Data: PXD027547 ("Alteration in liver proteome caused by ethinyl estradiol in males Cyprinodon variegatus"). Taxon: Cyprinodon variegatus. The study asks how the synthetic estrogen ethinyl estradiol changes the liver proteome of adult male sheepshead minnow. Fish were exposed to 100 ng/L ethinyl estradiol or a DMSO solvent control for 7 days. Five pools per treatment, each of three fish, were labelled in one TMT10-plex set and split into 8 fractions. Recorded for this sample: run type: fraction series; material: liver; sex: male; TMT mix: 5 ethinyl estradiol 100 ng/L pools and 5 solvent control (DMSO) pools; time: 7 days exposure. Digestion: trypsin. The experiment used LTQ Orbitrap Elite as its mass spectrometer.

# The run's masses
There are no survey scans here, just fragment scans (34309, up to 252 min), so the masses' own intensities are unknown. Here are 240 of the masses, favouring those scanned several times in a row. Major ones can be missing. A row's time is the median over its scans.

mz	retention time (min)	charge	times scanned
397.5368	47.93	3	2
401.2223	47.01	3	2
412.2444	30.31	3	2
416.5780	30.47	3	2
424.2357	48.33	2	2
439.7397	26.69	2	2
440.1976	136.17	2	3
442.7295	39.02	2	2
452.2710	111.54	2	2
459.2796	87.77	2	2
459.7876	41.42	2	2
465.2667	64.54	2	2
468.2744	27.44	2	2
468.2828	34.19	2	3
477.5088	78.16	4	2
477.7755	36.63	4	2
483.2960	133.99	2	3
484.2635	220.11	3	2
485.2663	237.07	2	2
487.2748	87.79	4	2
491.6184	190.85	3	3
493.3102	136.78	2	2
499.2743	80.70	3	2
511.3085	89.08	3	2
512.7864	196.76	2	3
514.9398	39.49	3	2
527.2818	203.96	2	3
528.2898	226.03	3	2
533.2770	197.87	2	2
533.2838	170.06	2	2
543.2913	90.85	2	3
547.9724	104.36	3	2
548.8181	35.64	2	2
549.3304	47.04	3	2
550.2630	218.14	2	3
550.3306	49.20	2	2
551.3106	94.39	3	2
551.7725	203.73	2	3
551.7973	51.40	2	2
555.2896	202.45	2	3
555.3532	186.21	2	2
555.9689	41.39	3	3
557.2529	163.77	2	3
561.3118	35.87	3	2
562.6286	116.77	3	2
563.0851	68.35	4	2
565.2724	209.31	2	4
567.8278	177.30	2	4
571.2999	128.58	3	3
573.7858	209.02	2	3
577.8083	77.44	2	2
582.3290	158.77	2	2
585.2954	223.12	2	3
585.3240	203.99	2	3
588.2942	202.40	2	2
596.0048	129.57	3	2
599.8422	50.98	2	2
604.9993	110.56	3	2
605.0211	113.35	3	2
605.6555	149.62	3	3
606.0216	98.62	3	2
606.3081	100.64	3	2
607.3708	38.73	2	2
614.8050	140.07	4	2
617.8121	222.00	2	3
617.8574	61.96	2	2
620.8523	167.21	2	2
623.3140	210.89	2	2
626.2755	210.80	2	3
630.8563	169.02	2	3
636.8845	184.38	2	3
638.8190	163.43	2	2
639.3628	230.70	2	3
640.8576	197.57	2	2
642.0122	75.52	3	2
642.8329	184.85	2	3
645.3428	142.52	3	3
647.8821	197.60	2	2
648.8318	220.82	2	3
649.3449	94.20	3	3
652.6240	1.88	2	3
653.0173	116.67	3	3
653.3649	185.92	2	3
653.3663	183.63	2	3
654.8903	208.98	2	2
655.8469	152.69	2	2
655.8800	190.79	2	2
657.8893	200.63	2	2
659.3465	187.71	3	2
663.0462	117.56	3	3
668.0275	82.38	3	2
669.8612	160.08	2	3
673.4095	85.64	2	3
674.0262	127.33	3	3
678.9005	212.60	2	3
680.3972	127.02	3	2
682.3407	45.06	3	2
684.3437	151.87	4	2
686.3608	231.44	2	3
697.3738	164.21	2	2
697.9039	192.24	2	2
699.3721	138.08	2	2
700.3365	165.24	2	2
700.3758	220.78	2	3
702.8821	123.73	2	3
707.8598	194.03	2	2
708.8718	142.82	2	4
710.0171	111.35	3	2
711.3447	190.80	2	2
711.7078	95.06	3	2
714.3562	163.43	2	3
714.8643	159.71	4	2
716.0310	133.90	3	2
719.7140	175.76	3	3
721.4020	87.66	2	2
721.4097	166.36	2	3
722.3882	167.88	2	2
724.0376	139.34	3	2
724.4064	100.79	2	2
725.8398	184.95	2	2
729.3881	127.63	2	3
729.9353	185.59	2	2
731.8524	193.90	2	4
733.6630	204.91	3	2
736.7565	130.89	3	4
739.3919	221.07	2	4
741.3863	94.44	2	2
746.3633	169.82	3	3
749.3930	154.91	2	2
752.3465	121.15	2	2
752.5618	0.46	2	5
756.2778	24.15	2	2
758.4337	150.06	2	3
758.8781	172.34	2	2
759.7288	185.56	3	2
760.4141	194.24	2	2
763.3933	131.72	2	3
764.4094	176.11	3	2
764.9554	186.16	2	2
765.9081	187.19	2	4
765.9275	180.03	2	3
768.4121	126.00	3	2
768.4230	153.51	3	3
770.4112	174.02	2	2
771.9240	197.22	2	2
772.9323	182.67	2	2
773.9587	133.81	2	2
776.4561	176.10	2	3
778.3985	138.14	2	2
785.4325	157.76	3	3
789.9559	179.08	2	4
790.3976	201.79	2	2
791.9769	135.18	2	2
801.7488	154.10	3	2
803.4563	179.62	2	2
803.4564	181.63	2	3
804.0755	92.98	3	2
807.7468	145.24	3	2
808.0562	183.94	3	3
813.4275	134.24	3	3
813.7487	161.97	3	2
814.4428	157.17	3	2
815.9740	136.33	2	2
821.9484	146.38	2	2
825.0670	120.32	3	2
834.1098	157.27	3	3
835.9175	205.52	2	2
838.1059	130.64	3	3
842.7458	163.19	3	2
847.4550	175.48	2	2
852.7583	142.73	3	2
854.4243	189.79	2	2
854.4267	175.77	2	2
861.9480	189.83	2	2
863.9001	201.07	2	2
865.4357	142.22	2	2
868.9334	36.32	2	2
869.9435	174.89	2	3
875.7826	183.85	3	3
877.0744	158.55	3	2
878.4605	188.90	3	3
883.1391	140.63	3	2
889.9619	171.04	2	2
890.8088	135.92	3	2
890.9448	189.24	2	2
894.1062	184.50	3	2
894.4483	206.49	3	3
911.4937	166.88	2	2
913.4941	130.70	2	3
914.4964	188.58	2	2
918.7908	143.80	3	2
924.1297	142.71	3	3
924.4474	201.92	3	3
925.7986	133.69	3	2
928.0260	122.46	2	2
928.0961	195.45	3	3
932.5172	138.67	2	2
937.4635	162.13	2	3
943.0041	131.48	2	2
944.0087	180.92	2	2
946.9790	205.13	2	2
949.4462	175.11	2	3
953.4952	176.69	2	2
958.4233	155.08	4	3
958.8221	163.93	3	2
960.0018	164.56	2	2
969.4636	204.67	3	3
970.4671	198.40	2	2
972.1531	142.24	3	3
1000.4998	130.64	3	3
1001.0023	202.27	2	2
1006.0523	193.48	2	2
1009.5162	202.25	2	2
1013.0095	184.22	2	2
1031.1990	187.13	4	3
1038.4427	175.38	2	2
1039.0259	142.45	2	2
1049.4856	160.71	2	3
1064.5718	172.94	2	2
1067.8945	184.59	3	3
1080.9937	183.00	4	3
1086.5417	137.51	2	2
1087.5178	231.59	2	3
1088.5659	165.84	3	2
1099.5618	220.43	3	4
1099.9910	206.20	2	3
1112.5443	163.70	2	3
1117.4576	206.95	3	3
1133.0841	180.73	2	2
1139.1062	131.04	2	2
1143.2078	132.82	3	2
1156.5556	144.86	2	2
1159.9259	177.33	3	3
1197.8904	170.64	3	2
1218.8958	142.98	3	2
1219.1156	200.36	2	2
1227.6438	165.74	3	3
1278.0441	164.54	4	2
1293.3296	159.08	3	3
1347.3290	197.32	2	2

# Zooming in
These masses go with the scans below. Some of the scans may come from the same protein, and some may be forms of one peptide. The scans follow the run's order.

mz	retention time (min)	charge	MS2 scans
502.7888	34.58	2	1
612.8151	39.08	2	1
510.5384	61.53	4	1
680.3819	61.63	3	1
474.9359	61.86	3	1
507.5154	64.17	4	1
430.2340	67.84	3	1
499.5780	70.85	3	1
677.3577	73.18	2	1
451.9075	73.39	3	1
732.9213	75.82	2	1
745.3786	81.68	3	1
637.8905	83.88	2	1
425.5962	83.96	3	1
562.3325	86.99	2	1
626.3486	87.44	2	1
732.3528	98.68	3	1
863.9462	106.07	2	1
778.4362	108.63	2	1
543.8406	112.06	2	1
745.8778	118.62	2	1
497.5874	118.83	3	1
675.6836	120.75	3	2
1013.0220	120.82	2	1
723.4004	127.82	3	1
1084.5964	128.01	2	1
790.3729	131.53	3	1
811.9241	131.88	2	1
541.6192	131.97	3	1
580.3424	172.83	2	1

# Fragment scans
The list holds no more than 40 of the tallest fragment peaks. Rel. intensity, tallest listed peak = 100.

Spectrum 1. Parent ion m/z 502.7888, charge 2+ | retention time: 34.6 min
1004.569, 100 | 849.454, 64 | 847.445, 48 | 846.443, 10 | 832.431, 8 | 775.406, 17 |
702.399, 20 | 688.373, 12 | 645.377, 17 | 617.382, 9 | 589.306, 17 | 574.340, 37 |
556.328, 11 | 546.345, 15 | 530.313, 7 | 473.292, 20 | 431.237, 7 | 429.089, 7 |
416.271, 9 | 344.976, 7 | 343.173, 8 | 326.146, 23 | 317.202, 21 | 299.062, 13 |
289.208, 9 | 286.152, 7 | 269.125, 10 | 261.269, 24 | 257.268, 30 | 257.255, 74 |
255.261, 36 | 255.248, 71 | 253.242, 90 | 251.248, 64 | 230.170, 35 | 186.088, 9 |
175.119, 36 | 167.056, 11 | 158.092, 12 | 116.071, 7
Peptide candidates:
  [TMT6plex]-SVGTAGQR (prob. 0.99)
Annotated peaks:
1004.569  prec
574.340  b_4
175.119  y_1
230.170  whole tag
317.202  b_1
473.292  b_3
702.399  b_6
589.306  y_6
645.377  b_5
546.345  a_4
688.373  y_7
158.092  y_1-17
556.328  b_4-18
416.271  b_2
617.382  a_5
289.208  a_1
343.173  y_3-17
431.237  y_4
286.152  y_2-17

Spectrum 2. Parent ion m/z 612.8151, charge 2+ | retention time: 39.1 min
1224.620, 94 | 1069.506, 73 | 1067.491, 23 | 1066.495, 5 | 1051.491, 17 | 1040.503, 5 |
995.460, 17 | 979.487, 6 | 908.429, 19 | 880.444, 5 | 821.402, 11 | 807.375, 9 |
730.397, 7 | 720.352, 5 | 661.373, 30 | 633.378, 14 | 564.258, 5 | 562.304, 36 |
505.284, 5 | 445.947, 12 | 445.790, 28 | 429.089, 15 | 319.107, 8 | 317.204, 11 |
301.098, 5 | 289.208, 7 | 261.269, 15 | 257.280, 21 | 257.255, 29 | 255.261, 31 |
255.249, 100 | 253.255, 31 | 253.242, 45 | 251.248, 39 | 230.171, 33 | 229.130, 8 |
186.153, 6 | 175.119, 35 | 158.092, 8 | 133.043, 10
Peptide candidates:
  [TMT6plex]-STSGVC[Carbamidomethyl]SAAR (prob. 0.99)
Annotated peaks:
1224.620  prec
562.304  b_4
175.119  y_1
230.171  whole tag
661.373  b_5
908.429  b_7
633.378  a_5
821.402  b_6
317.204  b_1
133.043  Imm-C(cam)
807.375  y_8
229.130  y_2-17
158.092  y_1-17
319.107  internal C[Carbamidomethyl]SA
289.208  a_1
979.487  b_8
880.444  a_7
564.258  y_5
301.098  internal C[Carbamidomethyl]SA-18
505.284  b_3
720.352  y_7

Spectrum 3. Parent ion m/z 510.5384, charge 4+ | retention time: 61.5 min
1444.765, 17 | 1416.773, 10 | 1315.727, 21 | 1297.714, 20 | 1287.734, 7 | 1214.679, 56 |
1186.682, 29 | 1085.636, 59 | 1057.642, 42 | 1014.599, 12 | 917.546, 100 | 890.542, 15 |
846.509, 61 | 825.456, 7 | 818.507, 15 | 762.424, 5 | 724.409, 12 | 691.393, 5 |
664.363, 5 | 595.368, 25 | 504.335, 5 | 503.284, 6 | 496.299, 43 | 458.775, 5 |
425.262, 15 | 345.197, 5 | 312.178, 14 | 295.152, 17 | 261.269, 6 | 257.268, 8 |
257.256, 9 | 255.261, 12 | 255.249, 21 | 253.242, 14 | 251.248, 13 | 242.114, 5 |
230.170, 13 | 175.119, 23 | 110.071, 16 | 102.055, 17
Peptide candidates:
  [TMT6plex]-DSGK[TMT6plex]APAETEVAIHR (prob. 0.99)
Annotated peaks:
917.546  b_5
846.509  b_4
1085.636  b_7
1214.679  b_8
496.299  y_4
1057.642  a_7
1186.682  a_8
595.368  y_5
175.119  y_1
1315.727  b_9
1297.714  b_9-18
295.152  y_2-17
102.055  Imm-E
1444.765  b_10
110.071  Imm-H
425.262  y_3
312.178  y_2
230.170  whole tag
724.409  y_6
1014.599  b_6
1416.773  a_10
825.456  y_7
1287.734  a_9
345.197  b_1

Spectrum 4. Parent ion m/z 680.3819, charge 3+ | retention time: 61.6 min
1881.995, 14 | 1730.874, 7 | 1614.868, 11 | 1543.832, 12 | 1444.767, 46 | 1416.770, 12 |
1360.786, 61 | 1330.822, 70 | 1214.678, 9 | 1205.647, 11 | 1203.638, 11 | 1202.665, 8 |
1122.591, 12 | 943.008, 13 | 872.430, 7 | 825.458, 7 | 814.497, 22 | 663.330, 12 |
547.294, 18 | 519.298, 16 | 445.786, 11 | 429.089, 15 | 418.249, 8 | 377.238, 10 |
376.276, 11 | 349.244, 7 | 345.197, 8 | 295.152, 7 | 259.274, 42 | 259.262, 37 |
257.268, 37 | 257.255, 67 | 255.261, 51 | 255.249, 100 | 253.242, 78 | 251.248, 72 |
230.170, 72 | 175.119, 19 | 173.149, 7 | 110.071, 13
The same neutral mass as scan 3, in a different charge state and at about the same time. Recurring here: scan 3's b_1, b_8, b_10, y_1 and y_7.
Peptide candidates:
  [TMT6plex]-DSGK[TMT6plex]APAETEVAIHR (prob. 0.90)
Annotated peaks:
230.170  whole tag
1444.767  b_10
175.119  y_1
110.071  Imm-H
1416.770  a_10
1543.832  b_11
1122.591  y_10
1614.868  b_12
1214.678  b_8
345.197  b_1
295.152  y_2-17
825.458  y_7

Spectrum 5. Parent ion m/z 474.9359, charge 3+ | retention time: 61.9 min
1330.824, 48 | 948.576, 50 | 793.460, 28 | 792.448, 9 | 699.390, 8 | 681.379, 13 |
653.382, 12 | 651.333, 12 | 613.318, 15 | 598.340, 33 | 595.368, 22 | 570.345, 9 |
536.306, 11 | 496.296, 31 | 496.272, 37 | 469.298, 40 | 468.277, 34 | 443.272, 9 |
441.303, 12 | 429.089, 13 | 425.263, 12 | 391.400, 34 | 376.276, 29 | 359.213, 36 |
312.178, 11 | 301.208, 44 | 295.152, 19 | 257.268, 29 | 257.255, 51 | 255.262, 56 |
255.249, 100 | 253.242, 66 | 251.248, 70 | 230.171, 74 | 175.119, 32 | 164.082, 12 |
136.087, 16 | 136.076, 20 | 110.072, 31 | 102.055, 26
Compared with scan 3, this peptide measures about 616.34 Da lighter. Shared peaks include scan 3's y_1, y_2, y_3, y_4 and y_5. Moved by the same mass: scan 3's b_5 to 301.208 (b_1 here), b_7 to 469.298 (b_3 here), b_8 to 598.340 (b_4 here), b_9 to 699.390 (b_5 here).
Peptide candidates:
  [TMT6plex]-APAETEVAIHR (prob. 0.99)
Annotated peaks:
230.171  whole tag
301.208  b_1
469.298  b_3
598.340  b_4
175.119  y_1
496.296  y_4
110.072  Imm-H
102.055  Imm-E
595.368  y_5
295.152  y_2-17
681.379  b_5-18
441.303  a_3
425.263  y_3
312.178  y_2
570.345  a_4
699.390  b_5

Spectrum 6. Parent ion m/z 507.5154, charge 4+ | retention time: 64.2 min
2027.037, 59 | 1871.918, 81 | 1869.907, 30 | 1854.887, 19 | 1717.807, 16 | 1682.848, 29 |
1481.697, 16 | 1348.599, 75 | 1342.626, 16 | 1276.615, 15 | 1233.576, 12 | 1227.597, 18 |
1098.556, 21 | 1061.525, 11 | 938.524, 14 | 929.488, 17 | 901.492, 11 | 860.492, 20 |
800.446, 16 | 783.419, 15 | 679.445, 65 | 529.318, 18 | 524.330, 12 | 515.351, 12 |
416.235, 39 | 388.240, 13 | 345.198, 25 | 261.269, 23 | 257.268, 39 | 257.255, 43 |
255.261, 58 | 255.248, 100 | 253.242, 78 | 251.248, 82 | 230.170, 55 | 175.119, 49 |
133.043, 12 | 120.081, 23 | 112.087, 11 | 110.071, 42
Peptide candidates:
  [TMT6plex]-DAIRDEC[Carbamidomethyl]SGDFK[TMT6plex]R (prob. 0.99)
Annotated peaks:
1348.599  b_10
679.445  y_3
2027.037  prec
230.170  whole tag
175.119  y_1
416.235  b_2
1682.848  y_12
345.198  b_1
120.081  Imm-F
1098.556  y_7
1227.597  y_8
529.318  b_3
929.488  b_6
800.446  b_5
1481.697  y_10-17
1342.626  y_9
783.419  b_5-17
938.524  y_6
388.240  a_2
133.043  Imm-C(cam)
1233.576  b_9
515.351  y_2-17
901.492  a_6
112.087  Imm-R-17

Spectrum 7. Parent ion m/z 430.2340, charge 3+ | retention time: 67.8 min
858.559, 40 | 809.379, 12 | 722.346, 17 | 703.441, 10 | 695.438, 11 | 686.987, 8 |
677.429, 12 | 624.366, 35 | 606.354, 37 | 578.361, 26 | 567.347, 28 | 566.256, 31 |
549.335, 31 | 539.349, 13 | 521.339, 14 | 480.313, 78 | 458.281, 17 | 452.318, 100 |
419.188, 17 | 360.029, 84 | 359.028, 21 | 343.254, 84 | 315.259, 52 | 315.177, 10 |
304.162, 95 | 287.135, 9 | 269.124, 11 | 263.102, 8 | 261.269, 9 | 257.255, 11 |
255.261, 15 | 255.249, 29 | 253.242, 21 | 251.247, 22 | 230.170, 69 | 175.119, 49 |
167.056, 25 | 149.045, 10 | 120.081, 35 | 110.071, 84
Peptide candidates:
  [TMT6plex]-IHSGVFDER (prob. 0.99)
Annotated peaks:
452.318  a_2
304.162  y_2
343.254  b_1
110.071  Imm-H
480.313  b_2
230.170  whole tag
315.259  a_1
175.119  y_1
606.354  b_4-18
624.366  b_4
120.081  Imm-F
549.335  b_3-18
566.256  y_4
567.347  b_3
722.346  y_6
419.188  y_3
539.349  a_3
809.379  y_7
287.135  y_2-17
263.102  internal FD

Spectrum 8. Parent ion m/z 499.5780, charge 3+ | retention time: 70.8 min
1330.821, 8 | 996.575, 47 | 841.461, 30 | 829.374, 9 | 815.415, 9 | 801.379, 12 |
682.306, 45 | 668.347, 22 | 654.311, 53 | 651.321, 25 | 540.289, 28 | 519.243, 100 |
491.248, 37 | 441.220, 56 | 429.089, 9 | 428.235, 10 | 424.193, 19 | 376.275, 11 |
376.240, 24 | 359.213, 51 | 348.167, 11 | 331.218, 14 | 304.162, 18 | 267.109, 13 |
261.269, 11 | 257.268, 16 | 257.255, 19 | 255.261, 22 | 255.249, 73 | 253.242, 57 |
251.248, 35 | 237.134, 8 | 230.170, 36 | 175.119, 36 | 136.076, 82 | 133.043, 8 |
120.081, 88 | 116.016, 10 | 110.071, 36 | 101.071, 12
Peptide candidates:
  [TMT6plex]-EC[Carbamidomethyl]YFQVHER (prob. 0.99)
Annotated peaks:
519.243  b_2
120.081  Imm-F
136.076  Imm-Y
441.220  y_3
654.311  a_3
359.213  b_1
682.306  b_3
491.248  a_2
230.170  whole tag
175.119  y_1
110.071  Imm-H
540.289  y_4
651.321  y_5-17
668.347  y_5
424.193  y_3-17
304.162  y_2
331.218  a_1
267.109  internal HE
801.379  a_4
101.071  Imm-Q
829.374  b_4
815.415  y_6
237.134  internal VH
133.043  Imm-C(cam)

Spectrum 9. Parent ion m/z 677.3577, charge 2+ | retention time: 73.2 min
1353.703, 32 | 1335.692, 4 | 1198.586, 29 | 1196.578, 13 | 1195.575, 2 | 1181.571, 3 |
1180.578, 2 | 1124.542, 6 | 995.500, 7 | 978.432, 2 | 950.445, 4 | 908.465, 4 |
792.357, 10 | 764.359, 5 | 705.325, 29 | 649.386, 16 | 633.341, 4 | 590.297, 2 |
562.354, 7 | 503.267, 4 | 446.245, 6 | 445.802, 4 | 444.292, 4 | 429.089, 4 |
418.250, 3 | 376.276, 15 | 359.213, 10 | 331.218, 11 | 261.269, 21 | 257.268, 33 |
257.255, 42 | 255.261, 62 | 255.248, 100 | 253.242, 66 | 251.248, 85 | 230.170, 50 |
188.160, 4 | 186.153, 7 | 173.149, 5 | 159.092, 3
Peptide candidates:
  [TMT6plex]-ESGSDSWK[TMT6plex] (prob. 0.99)
Annotated peaks:
230.170  whole tag
1353.703  prec
705.325  b_5
649.386  y_3
376.276  y_1
331.218  a_1
792.357  b_6
359.213  b_1
995.500  y_7
562.354  y_2
446.245  b_2
764.359  a_6
950.445  a_7
908.465  y_6
503.267  b_3
418.250  a_2
159.092  Imm-W
590.297  b_4
978.432  b_7

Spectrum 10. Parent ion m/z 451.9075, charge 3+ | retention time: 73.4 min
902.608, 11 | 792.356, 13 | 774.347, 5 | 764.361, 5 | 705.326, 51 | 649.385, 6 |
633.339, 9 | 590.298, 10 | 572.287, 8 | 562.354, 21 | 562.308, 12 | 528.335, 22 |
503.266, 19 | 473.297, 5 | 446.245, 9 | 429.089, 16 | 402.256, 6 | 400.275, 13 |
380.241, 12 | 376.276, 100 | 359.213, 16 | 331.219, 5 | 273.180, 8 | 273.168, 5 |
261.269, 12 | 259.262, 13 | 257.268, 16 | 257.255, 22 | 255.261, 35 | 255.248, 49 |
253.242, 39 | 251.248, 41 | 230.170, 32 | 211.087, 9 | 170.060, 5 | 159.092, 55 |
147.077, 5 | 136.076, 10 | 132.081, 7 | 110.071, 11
Same neutral mass as scan 9, in a different charge state and at about the same time. Recurring here: scan 9's b_2, b_3, b_4, b_5, b_6, y_1, y_2 and y_3.
Peptide candidates:
  [TMT6plex]-ESGSDSWK[TMT6plex] (prob. 0.99)
Annotated peaks:
376.276  y_1
159.092  Imm-W
705.326  b_5
230.170  whole tag
562.354  y_2
503.266  b_3
359.213  b_1
792.356  b_6
590.298  b_4
446.245  b_2
572.287  b_4-18
649.385  y_3
331.219  a_1
774.347  b_6-18
273.168  y_2-17^2
764.361  a_6

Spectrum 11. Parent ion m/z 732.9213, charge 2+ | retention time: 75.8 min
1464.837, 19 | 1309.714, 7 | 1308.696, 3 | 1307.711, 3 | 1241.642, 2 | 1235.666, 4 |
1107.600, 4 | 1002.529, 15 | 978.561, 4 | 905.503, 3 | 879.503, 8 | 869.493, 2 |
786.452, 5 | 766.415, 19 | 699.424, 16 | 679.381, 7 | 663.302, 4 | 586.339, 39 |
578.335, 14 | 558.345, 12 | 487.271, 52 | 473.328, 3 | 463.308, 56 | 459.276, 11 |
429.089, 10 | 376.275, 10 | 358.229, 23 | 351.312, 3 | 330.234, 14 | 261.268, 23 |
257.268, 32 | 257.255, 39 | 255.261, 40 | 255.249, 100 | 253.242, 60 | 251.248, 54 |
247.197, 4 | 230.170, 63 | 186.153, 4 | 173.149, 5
Peptide candidates:
  [TMT6plex]-QEVISTN[Deamidated]SK[TMT6plex] (prob. 0.99)
Annotated peaks:
230.170  whole tag
463.308  y_2
487.271  b_2
586.339  b_3
358.229  b_1
766.415  y_5
1464.837  prec
699.424  b_4
1002.529  b_7
578.335  y_3
330.234  a_1
558.345  a_3
459.276  a_2
376.275  y_1
879.503  y_6
679.381  y_4
786.452  b_5
1107.600  y_8
978.561  y_7
869.493  b_6-18

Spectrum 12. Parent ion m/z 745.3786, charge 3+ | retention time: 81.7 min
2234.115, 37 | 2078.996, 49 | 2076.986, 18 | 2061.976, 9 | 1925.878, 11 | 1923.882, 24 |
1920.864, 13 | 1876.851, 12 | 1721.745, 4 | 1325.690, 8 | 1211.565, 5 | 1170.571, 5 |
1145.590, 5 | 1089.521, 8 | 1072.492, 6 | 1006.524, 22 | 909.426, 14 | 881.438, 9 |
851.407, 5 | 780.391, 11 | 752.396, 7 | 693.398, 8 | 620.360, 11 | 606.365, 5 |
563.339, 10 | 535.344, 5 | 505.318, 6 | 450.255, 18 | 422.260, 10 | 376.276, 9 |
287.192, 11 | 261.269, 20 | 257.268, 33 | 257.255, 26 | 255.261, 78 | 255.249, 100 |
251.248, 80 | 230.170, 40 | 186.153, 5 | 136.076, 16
Peptide candidates:
  [TMT6plex]-GYLGC[Carbamidomethyl]EYRPSESTEK[TMT6plex] (prob. 0.99)
Annotated peaks:
230.170  whole tag
2234.115  prec
1006.524  y_7
450.255  b_2
136.076  Imm-Y
909.426  b_6
620.360  b_4
287.192  b_1
780.391  b_5
422.260  a_2
563.339  b_3
376.276  y_1
881.438  a_6
1325.690  y_9
693.398  y_4
752.396  a_5
505.318  y_2
1072.492  b_7
1211.565  b_8-17
606.365  y_3
1145.590  y_8-17
535.344  a_3

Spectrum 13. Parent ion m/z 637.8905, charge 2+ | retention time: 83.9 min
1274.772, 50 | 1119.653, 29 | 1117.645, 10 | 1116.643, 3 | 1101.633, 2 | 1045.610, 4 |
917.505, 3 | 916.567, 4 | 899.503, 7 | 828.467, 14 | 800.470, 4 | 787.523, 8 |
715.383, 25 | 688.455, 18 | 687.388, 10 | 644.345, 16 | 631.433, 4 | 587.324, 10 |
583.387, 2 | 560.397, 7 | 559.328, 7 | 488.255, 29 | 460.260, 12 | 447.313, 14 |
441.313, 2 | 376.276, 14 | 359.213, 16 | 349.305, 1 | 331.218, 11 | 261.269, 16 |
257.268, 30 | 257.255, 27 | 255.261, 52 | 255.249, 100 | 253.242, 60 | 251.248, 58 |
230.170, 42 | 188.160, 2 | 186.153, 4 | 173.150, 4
Peptide candidates:
  [TMT6plex]-EEVGALAK[TMT6plex] (prob. 0.99)
Annotated peaks:
1274.772  prec
230.170  whole tag
488.255  b_2
715.383  b_5
688.455  y_5
644.345  b_4
359.213  b_1
376.276  y_1
447.313  y_2
828.467  b_6
460.260  a_2
331.218  a_1
687.388  a_5
587.324  b_3
787.523  y_6
560.397  y_3
899.503  b_7
559.328  a_3
800.470  a_6
631.433  y_4
916.567  y_7

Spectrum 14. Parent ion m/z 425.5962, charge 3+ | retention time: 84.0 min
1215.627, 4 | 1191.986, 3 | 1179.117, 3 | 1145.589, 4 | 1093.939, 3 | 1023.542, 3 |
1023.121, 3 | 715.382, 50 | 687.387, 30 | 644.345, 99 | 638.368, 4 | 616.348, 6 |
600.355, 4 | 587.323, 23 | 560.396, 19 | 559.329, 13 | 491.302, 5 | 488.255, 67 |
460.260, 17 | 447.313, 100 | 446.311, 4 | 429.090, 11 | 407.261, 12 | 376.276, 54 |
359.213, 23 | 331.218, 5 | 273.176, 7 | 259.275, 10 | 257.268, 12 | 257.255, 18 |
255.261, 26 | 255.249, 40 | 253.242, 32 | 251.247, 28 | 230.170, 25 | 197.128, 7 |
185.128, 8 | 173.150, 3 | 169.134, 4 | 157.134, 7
Same neutral mass as scan 13, in a different charge state and at about the same time. Recurring here: scan 13's b_1, b_2, b_3, b_4, b_5, y_1, y_2 and y_3.
Peptide candidates:
  [TMT6plex]-EEVGALAK[TMT6plex] (prob. 0.99)
Annotated peaks:
447.313  y_2
644.345  b_4
488.255  b_2
376.276  y_1
715.382  b_5
687.387  a_5
230.170  whole tag
359.213  b_1
587.323  b_3
560.396  y_3
460.260  a_2
559.329  a_3
185.128  internal AL
157.134  internal AL-28
616.348  a_4
331.218  a_1

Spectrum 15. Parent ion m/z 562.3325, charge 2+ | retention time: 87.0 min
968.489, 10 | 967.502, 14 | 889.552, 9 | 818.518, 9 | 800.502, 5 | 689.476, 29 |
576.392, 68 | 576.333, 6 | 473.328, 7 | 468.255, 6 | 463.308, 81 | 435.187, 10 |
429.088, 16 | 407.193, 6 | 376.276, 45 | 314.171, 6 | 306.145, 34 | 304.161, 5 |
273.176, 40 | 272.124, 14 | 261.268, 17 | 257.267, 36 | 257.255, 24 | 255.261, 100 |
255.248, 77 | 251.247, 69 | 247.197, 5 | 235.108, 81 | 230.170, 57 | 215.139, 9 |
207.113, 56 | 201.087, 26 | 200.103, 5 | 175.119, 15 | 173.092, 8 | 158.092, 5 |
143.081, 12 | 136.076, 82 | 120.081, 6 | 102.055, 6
Peptide candidates:
  YAAEILSK[TMT6plex] (prob. 0.99)
Annotated peaks:
136.076  Imm-Y
235.108  b_2
463.308  y_2
576.392  y_3
230.170  whole tag
207.113  a_2
376.276  y_1
306.145  b_3
689.476  y_4
201.087  internal AE
272.124  internal AAE
143.081  internal AA
435.187  b_4
889.552  y_6
818.518  y_5
173.092  internal AE-28
314.171  internal AEI
407.193  a_4
102.055  Imm-E
800.502  y_5-18

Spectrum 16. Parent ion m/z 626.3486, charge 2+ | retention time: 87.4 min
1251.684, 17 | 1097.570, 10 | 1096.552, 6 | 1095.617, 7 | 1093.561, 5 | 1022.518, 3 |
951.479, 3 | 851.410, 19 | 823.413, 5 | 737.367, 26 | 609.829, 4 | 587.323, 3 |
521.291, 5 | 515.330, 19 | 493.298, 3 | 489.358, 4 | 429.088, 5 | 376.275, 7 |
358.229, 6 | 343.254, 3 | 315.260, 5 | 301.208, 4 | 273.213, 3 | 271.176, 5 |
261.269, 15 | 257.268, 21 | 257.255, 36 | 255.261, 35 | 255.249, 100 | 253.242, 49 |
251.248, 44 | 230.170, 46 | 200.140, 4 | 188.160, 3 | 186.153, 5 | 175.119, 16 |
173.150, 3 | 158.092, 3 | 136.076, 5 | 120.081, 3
Peptide candidates:
  [TMT6plex]-AGYTDNLIR (prob. 0.99)
Annotated peaks:
230.170  whole tag
737.367  b_5
515.330  y_4
851.410  b_6
1251.684  prec
175.119  y_1
358.229  b_2
521.291  b_3
823.413  a_6
271.176  y_2-17
136.076  Imm-Y
301.208  b_1
493.298  a_3
273.213  a_1
158.092  y_1-17

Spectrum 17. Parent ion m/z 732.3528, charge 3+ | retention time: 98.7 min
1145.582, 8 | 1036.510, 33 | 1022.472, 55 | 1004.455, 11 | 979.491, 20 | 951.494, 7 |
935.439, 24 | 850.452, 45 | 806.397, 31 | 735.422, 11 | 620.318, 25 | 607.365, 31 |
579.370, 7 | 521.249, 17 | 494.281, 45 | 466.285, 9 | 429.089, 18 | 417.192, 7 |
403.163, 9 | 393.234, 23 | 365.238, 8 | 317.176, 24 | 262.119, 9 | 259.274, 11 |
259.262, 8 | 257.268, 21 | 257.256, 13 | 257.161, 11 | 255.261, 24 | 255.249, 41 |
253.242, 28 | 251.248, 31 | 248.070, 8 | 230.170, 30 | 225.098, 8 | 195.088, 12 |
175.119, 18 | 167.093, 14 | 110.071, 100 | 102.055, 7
Peptide candidates:
  [TMT6plex]-YTIQDEGHSEWVSC[Carbamidomethyl]VR (prob. 0.99)
Annotated peaks:
110.071  Imm-H
1022.472  y_8
494.281  b_2
850.452  b_5
1036.510  b_7
806.397  y_6
607.365  b_3
230.170  whole tag
620.318  y_5
935.439  y_7
393.234  b_1
979.491  b_6
175.119  y_1
521.249  y_4
167.093  internal GH-28
195.088  internal GH
257.161  y_2-17
735.422  b_4
1004.455  y_8-18
466.285  a_2
403.163  internal SEW
365.238  a_1
225.098  internal HS
248.070  internal SC[Carbamidomethyl]
102.055  Imm-E
951.494  a_6
579.370  a_3
417.192  y_3-17

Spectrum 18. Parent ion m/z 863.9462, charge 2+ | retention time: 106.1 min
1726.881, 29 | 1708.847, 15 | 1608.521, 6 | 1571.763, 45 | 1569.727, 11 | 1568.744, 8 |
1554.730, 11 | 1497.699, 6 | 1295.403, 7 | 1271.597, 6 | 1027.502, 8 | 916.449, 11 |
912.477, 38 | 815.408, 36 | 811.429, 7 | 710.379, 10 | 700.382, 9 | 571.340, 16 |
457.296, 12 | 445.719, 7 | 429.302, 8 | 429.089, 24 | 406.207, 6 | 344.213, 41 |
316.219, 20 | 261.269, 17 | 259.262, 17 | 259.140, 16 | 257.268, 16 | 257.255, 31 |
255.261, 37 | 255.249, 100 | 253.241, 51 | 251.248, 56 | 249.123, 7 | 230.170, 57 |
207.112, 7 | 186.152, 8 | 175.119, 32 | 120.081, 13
Peptide candidates:
  [TMT6plex]-NLNEDTTSLSFTR (prob. 0.99)
Annotated peaks:
230.170  whole tag
344.213  b_1
912.477  y_8
815.408  b_5
175.119  y_1
1726.881  prec
316.219  a_1
259.140  y_2-17
571.340  b_3
120.081  Imm-F
457.296  b_2
916.449  b_6
710.379  y_6
700.382  b_4
429.302  a_2
1027.502  y_9
811.429  y_7
406.207  y_3-17

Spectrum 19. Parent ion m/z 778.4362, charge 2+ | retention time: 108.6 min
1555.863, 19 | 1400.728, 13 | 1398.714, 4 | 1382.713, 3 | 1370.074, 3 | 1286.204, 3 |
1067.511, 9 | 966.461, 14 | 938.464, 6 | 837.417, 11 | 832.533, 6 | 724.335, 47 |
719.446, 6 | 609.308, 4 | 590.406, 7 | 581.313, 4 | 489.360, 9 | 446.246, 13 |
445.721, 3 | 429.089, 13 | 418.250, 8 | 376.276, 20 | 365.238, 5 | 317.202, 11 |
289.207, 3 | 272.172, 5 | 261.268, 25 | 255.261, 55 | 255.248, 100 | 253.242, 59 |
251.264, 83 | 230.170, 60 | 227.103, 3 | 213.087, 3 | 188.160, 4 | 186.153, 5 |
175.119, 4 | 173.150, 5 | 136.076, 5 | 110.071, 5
Peptide candidates:
  [TMT6plex]-SEYDLETIK[TMT6plex] (prob. 0.99)
Annotated peaks:
230.170  whole tag
724.335  b_4
376.276  y_1
1555.863  prec
966.461  b_6
446.246  b_2
837.417  b_5
317.202  b_1
489.360  y_2
1067.511  b_7
418.250  a_2
590.406  y_3
938.464  a_6
719.446  y_4
832.533  y_5
136.076  Imm-Y
609.308  b_3
581.313  a_3
289.207  a_1

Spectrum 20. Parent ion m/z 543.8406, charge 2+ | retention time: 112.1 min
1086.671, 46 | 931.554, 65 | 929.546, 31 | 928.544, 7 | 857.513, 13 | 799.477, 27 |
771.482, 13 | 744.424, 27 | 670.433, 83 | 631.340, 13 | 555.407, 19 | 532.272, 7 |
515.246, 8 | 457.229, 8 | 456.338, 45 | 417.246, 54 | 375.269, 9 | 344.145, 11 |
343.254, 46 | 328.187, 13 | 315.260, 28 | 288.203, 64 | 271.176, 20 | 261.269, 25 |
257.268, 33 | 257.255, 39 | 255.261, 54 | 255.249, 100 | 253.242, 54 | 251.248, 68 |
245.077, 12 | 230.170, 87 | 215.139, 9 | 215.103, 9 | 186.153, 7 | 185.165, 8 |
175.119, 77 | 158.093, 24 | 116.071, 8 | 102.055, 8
Peptide candidates:
  [TMT6plex]-IIVDELR (prob. 0.75)
  [TMT6plex]-ILVDELR (prob. 0.25)
Annotated peaks, taking the likeliest candidate:
230.170  whole tag
670.433  b_4
175.119  y_1
288.203  y_2
417.246  y_3
1086.671  prec
343.254  b_1
456.338  b_2
315.260  a_1
744.424  y_6
799.477  b_5
158.093  y_1-17
271.176  y_2-17
555.407  b_3
771.482  a_5
631.340  y_5
328.187  internal IVD
245.077  internal DE
344.145  internal VDE
215.103  internal VD
102.055  Imm-E
457.229  internal IVDE
515.246  y_4-17
532.272  y_4

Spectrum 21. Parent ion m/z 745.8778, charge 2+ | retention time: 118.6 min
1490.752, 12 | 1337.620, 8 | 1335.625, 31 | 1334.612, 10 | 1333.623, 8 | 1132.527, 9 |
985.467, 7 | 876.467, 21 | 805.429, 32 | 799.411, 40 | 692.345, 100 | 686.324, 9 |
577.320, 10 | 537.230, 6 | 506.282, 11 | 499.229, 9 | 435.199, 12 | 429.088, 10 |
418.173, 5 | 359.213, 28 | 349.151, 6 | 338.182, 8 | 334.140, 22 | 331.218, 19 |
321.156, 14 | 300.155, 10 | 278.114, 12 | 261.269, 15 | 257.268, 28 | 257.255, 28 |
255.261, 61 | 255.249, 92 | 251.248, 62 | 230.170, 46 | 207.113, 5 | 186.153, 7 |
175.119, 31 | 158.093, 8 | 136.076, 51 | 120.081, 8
Peptide candidates:
  [TMT6plex]-EFADIAYNYR (prob. 0.99)
Annotated peaks:
692.345  b_4
136.076  Imm-Y
230.170  whole tag
799.411  y_6
805.429  b_5
175.119  y_1
359.213  b_1
334.140  internal FAD
876.467  b_6
331.218  a_1
321.156  y_2-17
1490.752  prec
278.114  internal YN
435.199  y_3-17
506.282  b_2
300.155  internal ADI
577.320  b_3
686.324  y_5
120.081  Imm-F
338.182  y_2
158.093  y_1-17
985.467  y_8
349.151  internal AYN

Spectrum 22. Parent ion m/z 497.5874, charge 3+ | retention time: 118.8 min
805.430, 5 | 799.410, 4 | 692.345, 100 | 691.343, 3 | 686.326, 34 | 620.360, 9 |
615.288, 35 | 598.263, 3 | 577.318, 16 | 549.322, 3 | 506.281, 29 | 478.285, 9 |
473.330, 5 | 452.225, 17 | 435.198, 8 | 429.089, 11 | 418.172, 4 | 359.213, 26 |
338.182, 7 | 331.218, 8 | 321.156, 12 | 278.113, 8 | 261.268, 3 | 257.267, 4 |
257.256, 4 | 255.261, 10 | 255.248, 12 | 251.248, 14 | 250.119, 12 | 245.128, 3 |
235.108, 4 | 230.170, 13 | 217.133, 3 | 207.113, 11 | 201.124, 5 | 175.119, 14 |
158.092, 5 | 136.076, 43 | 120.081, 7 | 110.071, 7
The same neutral mass as scan 21, at another charge and at about the same time. Recurring here: that scan's b_2, b_3, b_4, b_5, y_1, y_2, y_5 and y_6.
Peptide candidates:
  [TMT6plex]-EFADIAYNYR (prob. 0.99)
Annotated peaks:
692.345  b_4
136.076  Imm-Y
615.288  y_4
686.326  y_5
506.281  b_2
359.213  b_1
452.225  y_3
577.318  b_3
175.119  y_1
230.170  whole tag
250.119  internal YN-28
321.156  y_2-17
207.113  internal AY-28
478.285  a_2
435.198  y_3-17
278.113  internal YN
331.218  a_1
338.182  y_2
120.081  Imm-F
158.092  y_1-17
805.430  b_5
235.108  internal AY
799.410  y_6
549.322  a_3
598.263  y_4-17

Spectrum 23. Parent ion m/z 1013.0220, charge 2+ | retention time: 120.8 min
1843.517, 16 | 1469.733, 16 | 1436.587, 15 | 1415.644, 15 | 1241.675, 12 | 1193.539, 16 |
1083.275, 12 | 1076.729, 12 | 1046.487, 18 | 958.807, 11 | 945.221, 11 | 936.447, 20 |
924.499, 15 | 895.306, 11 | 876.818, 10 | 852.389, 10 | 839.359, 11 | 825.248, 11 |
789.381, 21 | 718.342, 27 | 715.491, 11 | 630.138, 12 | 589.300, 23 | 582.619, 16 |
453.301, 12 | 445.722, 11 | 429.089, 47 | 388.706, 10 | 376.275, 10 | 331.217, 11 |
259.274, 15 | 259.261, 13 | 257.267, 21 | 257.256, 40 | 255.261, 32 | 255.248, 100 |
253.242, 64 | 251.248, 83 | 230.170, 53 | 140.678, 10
Peptide candidates:
  [TMT6plex]-TEEEAFAWNNEVK[TMT6plex] (prob. 0.90)
Annotated peaks:
230.170  whole tag
718.342  b_4
589.300  b_3
789.381  b_5
936.447  b_6
331.217  b_1
376.275  y_1

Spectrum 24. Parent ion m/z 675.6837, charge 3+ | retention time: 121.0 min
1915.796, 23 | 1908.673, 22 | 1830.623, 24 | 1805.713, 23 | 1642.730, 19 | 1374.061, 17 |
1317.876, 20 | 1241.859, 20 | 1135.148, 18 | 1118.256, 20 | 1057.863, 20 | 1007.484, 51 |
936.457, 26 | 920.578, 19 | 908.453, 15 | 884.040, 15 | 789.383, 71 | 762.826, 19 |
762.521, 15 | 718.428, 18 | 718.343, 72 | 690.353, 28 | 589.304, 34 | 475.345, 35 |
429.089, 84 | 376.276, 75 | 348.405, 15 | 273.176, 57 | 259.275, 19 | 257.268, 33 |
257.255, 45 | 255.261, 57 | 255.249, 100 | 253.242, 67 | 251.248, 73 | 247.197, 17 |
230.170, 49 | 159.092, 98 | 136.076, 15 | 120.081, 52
Same neutral mass as scan 23, at another charge and at about the same time. Shared peaks include that scan's b_3, b_4, b_5, b_6 and y_1.
Peptide candidates:
  [TMT6plex]-TEEEAFAWNNEVK[TMT6plex] (prob. 0.99)
Annotated peaks:
159.092  Imm-W
376.276  y_1
718.343  b_4
789.383  b_5
120.081  Imm-F
1007.484  b_7
230.170  whole tag
475.345  y_2
589.304  b_3
690.353  a_4
936.457  b_6
718.428  y_4
908.453  a_6

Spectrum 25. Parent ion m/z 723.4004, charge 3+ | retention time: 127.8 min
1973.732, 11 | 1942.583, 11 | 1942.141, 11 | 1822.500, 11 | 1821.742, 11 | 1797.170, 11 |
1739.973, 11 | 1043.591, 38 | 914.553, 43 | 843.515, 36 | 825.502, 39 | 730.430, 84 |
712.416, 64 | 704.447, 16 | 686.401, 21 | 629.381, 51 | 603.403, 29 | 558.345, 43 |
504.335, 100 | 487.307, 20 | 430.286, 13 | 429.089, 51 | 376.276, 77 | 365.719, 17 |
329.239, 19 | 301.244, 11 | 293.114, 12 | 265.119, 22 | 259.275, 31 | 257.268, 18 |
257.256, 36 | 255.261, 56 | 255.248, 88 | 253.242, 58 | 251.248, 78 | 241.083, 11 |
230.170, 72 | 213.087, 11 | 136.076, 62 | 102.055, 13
Peptide candidates:
  [TMT6plex]-VTQATLAEYEETVQK[TMT6plex] (prob. 0.99)
Annotated peaks:
504.335  y_2
730.430  b_5
376.276  y_1
230.170  whole tag
712.416  b_5-18
136.076  Imm-Y
629.381  b_4
914.553  b_7
558.345  b_3
825.502  b_6-18
1043.591  b_8
843.515  b_6
603.403  y_3
265.119  internal EY-28
487.307  y_2-17
329.239  b_1
704.447  y_4
430.286  b_2
102.055  Imm-E
293.114  internal EY
301.244  a_1

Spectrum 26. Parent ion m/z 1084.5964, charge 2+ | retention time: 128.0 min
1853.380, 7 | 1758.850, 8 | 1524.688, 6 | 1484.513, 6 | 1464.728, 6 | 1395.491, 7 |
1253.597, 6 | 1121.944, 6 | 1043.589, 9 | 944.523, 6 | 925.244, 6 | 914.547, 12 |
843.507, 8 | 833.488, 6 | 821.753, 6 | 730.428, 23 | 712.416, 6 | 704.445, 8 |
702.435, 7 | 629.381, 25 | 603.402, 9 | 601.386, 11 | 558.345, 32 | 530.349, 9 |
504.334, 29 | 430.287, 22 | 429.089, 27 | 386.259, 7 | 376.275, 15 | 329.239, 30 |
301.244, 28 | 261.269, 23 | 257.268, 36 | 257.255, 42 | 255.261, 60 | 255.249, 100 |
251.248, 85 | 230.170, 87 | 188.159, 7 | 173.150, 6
The same neutral mass as scan 25, in a different charge state and at about the same time. Shared peaks include scan 25's b_5, b_6, b_7, b_8, y_1, y_2, y_3 and y_4.
Peptide candidates:
  [TMT6plex]-VTQATLAEYEETVQK[TMT6plex] (prob. 0.99)
Annotated peaks:
230.170  whole tag
558.345  b_3
329.239  b_1
504.334  y_2
301.244  a_1
629.381  b_4
730.428  b_5
430.287  b_2
376.275  y_1
914.547  b_7
601.386  a_4
530.349  a_3
1043.589  b_8
603.402  y_3
843.507  b_6
704.445  y_4
702.435  a_5
712.416  b_5-18
944.523  y_6-18
833.488  y_5
1464.728  b_11

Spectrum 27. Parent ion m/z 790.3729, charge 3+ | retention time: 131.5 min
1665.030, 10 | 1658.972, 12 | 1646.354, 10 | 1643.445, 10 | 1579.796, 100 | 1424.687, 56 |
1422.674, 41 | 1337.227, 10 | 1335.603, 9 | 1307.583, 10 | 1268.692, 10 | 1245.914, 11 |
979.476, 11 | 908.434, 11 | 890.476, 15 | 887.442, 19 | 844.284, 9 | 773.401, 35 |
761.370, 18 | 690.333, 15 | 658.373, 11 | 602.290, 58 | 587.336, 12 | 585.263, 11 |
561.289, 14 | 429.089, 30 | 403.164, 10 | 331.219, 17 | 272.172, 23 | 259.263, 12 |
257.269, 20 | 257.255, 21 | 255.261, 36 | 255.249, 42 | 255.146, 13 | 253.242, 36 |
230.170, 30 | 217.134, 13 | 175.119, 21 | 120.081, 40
Peptide candidates:
  [TMT6plex]-SQAAADNFPFC[Carbamidomethyl]TIDPNESR (prob. 0.90)
Annotated peaks:
602.290  y_5
120.081  Imm-F
773.401  b_6
230.170  whole tag
175.119  y_1
887.442  b_7
587.336  b_4
585.263  y_5-17
658.373  b_5
1335.603  y_11
Likely interfering peptide: [TMT6plex]-EMAEAFASEIPR (2+), giving y_2 272.172, b_3 561.289, b_4 690.333, b_5 761.370, y_8 890.476, b_6 908.434, b_7 979.476

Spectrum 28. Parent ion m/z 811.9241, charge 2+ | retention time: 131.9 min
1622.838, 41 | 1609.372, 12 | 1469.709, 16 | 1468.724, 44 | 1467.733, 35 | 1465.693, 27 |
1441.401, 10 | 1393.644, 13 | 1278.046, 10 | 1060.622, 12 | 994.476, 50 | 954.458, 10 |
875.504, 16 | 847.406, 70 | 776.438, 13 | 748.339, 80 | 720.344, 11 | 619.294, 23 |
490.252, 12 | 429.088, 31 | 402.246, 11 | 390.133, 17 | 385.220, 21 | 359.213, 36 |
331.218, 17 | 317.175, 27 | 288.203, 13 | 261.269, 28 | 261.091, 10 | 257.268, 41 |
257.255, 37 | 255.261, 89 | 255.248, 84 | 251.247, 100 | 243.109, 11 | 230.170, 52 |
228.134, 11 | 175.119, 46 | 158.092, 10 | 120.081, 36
Peptide candidates:
  [TMT6plex]-EMEEVFVQNLR (prob. 0.99)
Annotated peaks:
748.339  b_4
847.406  b_5
230.170  whole tag
994.476  b_6
175.119  y_1
1622.838  prec
120.081  Imm-F
359.213  b_1
619.294  b_3
385.220  y_3-17
390.133  internal MEE
331.218  a_1
875.504  y_7
288.203  y_2
776.438  y_6
490.252  b_2
720.344  a_4
402.246  y_3
158.092  y_1-17

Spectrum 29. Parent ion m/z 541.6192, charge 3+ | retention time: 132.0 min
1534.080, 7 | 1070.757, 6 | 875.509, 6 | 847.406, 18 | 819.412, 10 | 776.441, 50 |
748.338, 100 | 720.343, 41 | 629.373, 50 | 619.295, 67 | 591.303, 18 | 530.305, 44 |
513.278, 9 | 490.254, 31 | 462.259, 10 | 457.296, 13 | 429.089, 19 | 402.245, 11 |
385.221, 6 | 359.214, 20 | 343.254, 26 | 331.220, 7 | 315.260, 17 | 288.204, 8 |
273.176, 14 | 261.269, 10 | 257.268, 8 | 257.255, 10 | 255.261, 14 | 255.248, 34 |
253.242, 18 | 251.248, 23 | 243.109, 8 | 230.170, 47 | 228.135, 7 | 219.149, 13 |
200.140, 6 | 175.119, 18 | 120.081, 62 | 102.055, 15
Same neutral mass as scan 28, in a different charge state and at about the same time. Recurring here: scan 28's b_3, b_4, b_5, y_1, y_2, y_3, y_6 and y_7.
Peptide candidates:
  [TMT6plex]-EMEEVFVQNLR (prob. 0.99)
Annotated peaks:
748.338  b_4
619.295  b_3
120.081  Imm-F
629.373  y_5
776.441  y_6
230.170  whole tag
530.305  y_4
720.343  a_4
490.254  b_2
359.214  b_1
175.119  y_1
847.406  b_5
591.303  a_3
102.055  Imm-E
402.245  y_3
819.412  a_5
462.259  a_2
513.278  y_4-17
288.204  y_2
243.109  internal QN
331.220  a_1
228.135  internal VQ
200.140  internal VQ-28
385.221  y_3-17
875.509  y_7

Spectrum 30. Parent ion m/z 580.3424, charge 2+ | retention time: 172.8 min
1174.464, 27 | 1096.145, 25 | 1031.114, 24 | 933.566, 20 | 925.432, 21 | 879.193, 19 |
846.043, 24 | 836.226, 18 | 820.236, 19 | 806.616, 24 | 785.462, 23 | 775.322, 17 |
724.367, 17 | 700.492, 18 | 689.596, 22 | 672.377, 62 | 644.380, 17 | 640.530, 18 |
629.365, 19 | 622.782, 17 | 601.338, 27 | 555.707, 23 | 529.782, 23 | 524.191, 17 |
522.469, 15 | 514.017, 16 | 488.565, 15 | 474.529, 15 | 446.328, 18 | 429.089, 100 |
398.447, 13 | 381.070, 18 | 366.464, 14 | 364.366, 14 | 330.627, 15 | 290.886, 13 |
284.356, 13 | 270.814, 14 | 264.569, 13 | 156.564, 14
Peptide candidates: unknown

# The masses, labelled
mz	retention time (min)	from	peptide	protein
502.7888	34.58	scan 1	[TMT6plex]-SVGTAGQR	Alpha-aminoadipic semialdehyde dehydrogenase (A0A3Q2CLA6)
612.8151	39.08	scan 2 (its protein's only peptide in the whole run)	[TMT6plex]-STSGVC[Carbamidomethyl]SAAR	Isoaspartyl peptidase/L-asparaginase (A0A3Q2D7G8) (rests on one peptide)
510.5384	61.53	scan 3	[TMT6plex]-DSGK[TMT6plex]APAETEVAIHR	RPS20
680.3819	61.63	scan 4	[TMT6plex]-DSGK[TMT6plex]APAETEVAIHR	RPS20
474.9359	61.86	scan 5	[TMT6plex]-APAETEVAIHR	RPS20
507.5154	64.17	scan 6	[TMT6plex]-DAIRDEC[Carbamidomethyl]SGDFK[TMT6plex]R	Annexin (A0A3Q2CQ09)
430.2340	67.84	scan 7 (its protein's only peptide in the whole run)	[TMT6plex]-IHSGVFDER	Creatine kinase U-type, mitochondrial (A0A3Q2DYS4) (rests on one peptide)
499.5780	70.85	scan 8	[TMT6plex]-EC[Carbamidomethyl]YFQVHER	Annexin (A0A3Q2CQ09)
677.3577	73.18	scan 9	[TMT6plex]-ESGSDSWK[TMT6plex]	Alpha-aminoadipic semialdehyde dehydrogenase (A0A3Q2CLA6)
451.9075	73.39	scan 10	[TMT6plex]-ESGSDSWK[TMT6plex]	Alpha-aminoadipic semialdehyde dehydrogenase (A0A3Q2CLA6)
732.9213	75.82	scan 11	[TMT6plex]-QEVISTN[Deamidated]SK[TMT6plex]	Small ribosomal subunit protein RACK1 (A0A3Q2DCN2)
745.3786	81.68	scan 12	[TMT6plex]-GYLGC[Carbamidomethyl]EYRPSESTEK[TMT6plex]	Putative hydroxypyruvate isomerase (A0A3Q2DPR6)
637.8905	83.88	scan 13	[TMT6plex]-EEVGALAK[TMT6plex]	Phenylalanine-4-hydroxylase (A0A3Q2D4E9)
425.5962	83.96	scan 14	[TMT6plex]-EEVGALAK[TMT6plex]	Phenylalanine-4-hydroxylase (A0A3Q2D4E9)
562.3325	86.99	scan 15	YAAEILSK[TMT6plex]	Putative hydroxypyruvate isomerase (A0A3Q2DPR6)
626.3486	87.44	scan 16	[TMT6plex]-AGYTDNLIR	Small ribosomal subunit protein RACK1 (A0A3Q2DCN2)
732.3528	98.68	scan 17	[TMT6plex]-YTIQDEGHSEWVSC[Carbamidomethyl]VR	Small ribosomal subunit protein RACK1 (A0A3Q2DCN2)
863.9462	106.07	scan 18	[TMT6plex]-NLNEDTTSLSFTR	Thimet oligopeptidase (A0A3Q2CY70)
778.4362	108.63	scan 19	[TMT6plex]-SEYDLETIK[TMT6plex]	Annexin (A0A3Q2CQ09)
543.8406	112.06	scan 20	[TMT6plex]-IIVDELR (I or L uncertain)	Small ribosomal subunit protein RACK1 (A0A3Q2DCN2)
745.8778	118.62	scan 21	[TMT6plex]-EFADIAYNYR	Phenylalanine-4-hydroxylase (A0A3Q2D4E9)
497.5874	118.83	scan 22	[TMT6plex]-EFADIAYNYR	Phenylalanine-4-hydroxylase (A0A3Q2D4E9)
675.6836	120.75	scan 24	[TMT6plex]-TEEEAFAWNNEVK[TMT6plex]	Alpha-aminoadipic semialdehyde dehydrogenase (A0A3Q2CLA6)
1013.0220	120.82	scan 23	[TMT6plex]-TEEEAFAWNNEVK[TMT6plex]	Alpha-aminoadipic semialdehyde dehydrogenase (A0A3Q2CLA6)
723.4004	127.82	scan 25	[TMT6plex]-VTQATLAEYEETVQK[TMT6plex]	Alpha-aminoadipic semialdehyde dehydrogenase (A0A3Q2CLA6)
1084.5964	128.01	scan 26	[TMT6plex]-VTQATLAEYEETVQK[TMT6plex]	Alpha-aminoadipic semialdehyde dehydrogenase (A0A3Q2CLA6)
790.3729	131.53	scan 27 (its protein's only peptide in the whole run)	[TMT6plex]-SQAAADNFPFC[Carbamidomethyl]TIDPNESR	OLA1 (rests on one peptide)
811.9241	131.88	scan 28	[TMT6plex]-EMEEVFVQNLR	Putative hydroxypyruvate isomerase (A0A3Q2DPR6)
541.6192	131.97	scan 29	[TMT6plex]-EMEEVFVQNLR	Putative hydroxypyruvate isomerase (A0A3Q2DPR6)
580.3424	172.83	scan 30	not assigned	-

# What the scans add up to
- Scans 1, 9, 10, 23, 24, 25 and 26: 4 peptides of Alpha-aminoadipic semialdehyde dehydrogenase (A0A3Q2CLA6). These scans cover residues 83-97, 325-332, 443-455 and 510-517 of its 542 residues.
- Scans 3, 4 and 5: 2 peptides of Small ribosomal subunit protein uS10 (RPS20, A0A3Q2GPC0). These scans cover residues 5-19 of its 119 residues.
- Scans 6, 8 and 19: 3 peptides of Annexin (A0A3Q2CQ09). These scans cover residues 126-134, 276-284 and 297-309 of its 316 residues.
- Scans 11, 16, 17 and 20: 4 peptides of Small ribosomal subunit protein RACK1 (A0A3Q2DCN2). These scans cover residues 140-155, 265-280 and 300-308 of its 317 residues.
- Scans 12, 15, 28 and 29: 3 peptides of Putative hydroxypyruvate isomerase (A0A3Q2DPR6). These scans cover residues 124-142 and 244-258 of its 269 residues.
- Scans 13, 14, 21 and 22: 2 peptides of Phenylalanine-4-hydroxylase (A0A3Q2D4E9). These scans cover residues 68-75 and 185-194 of its 477 residues.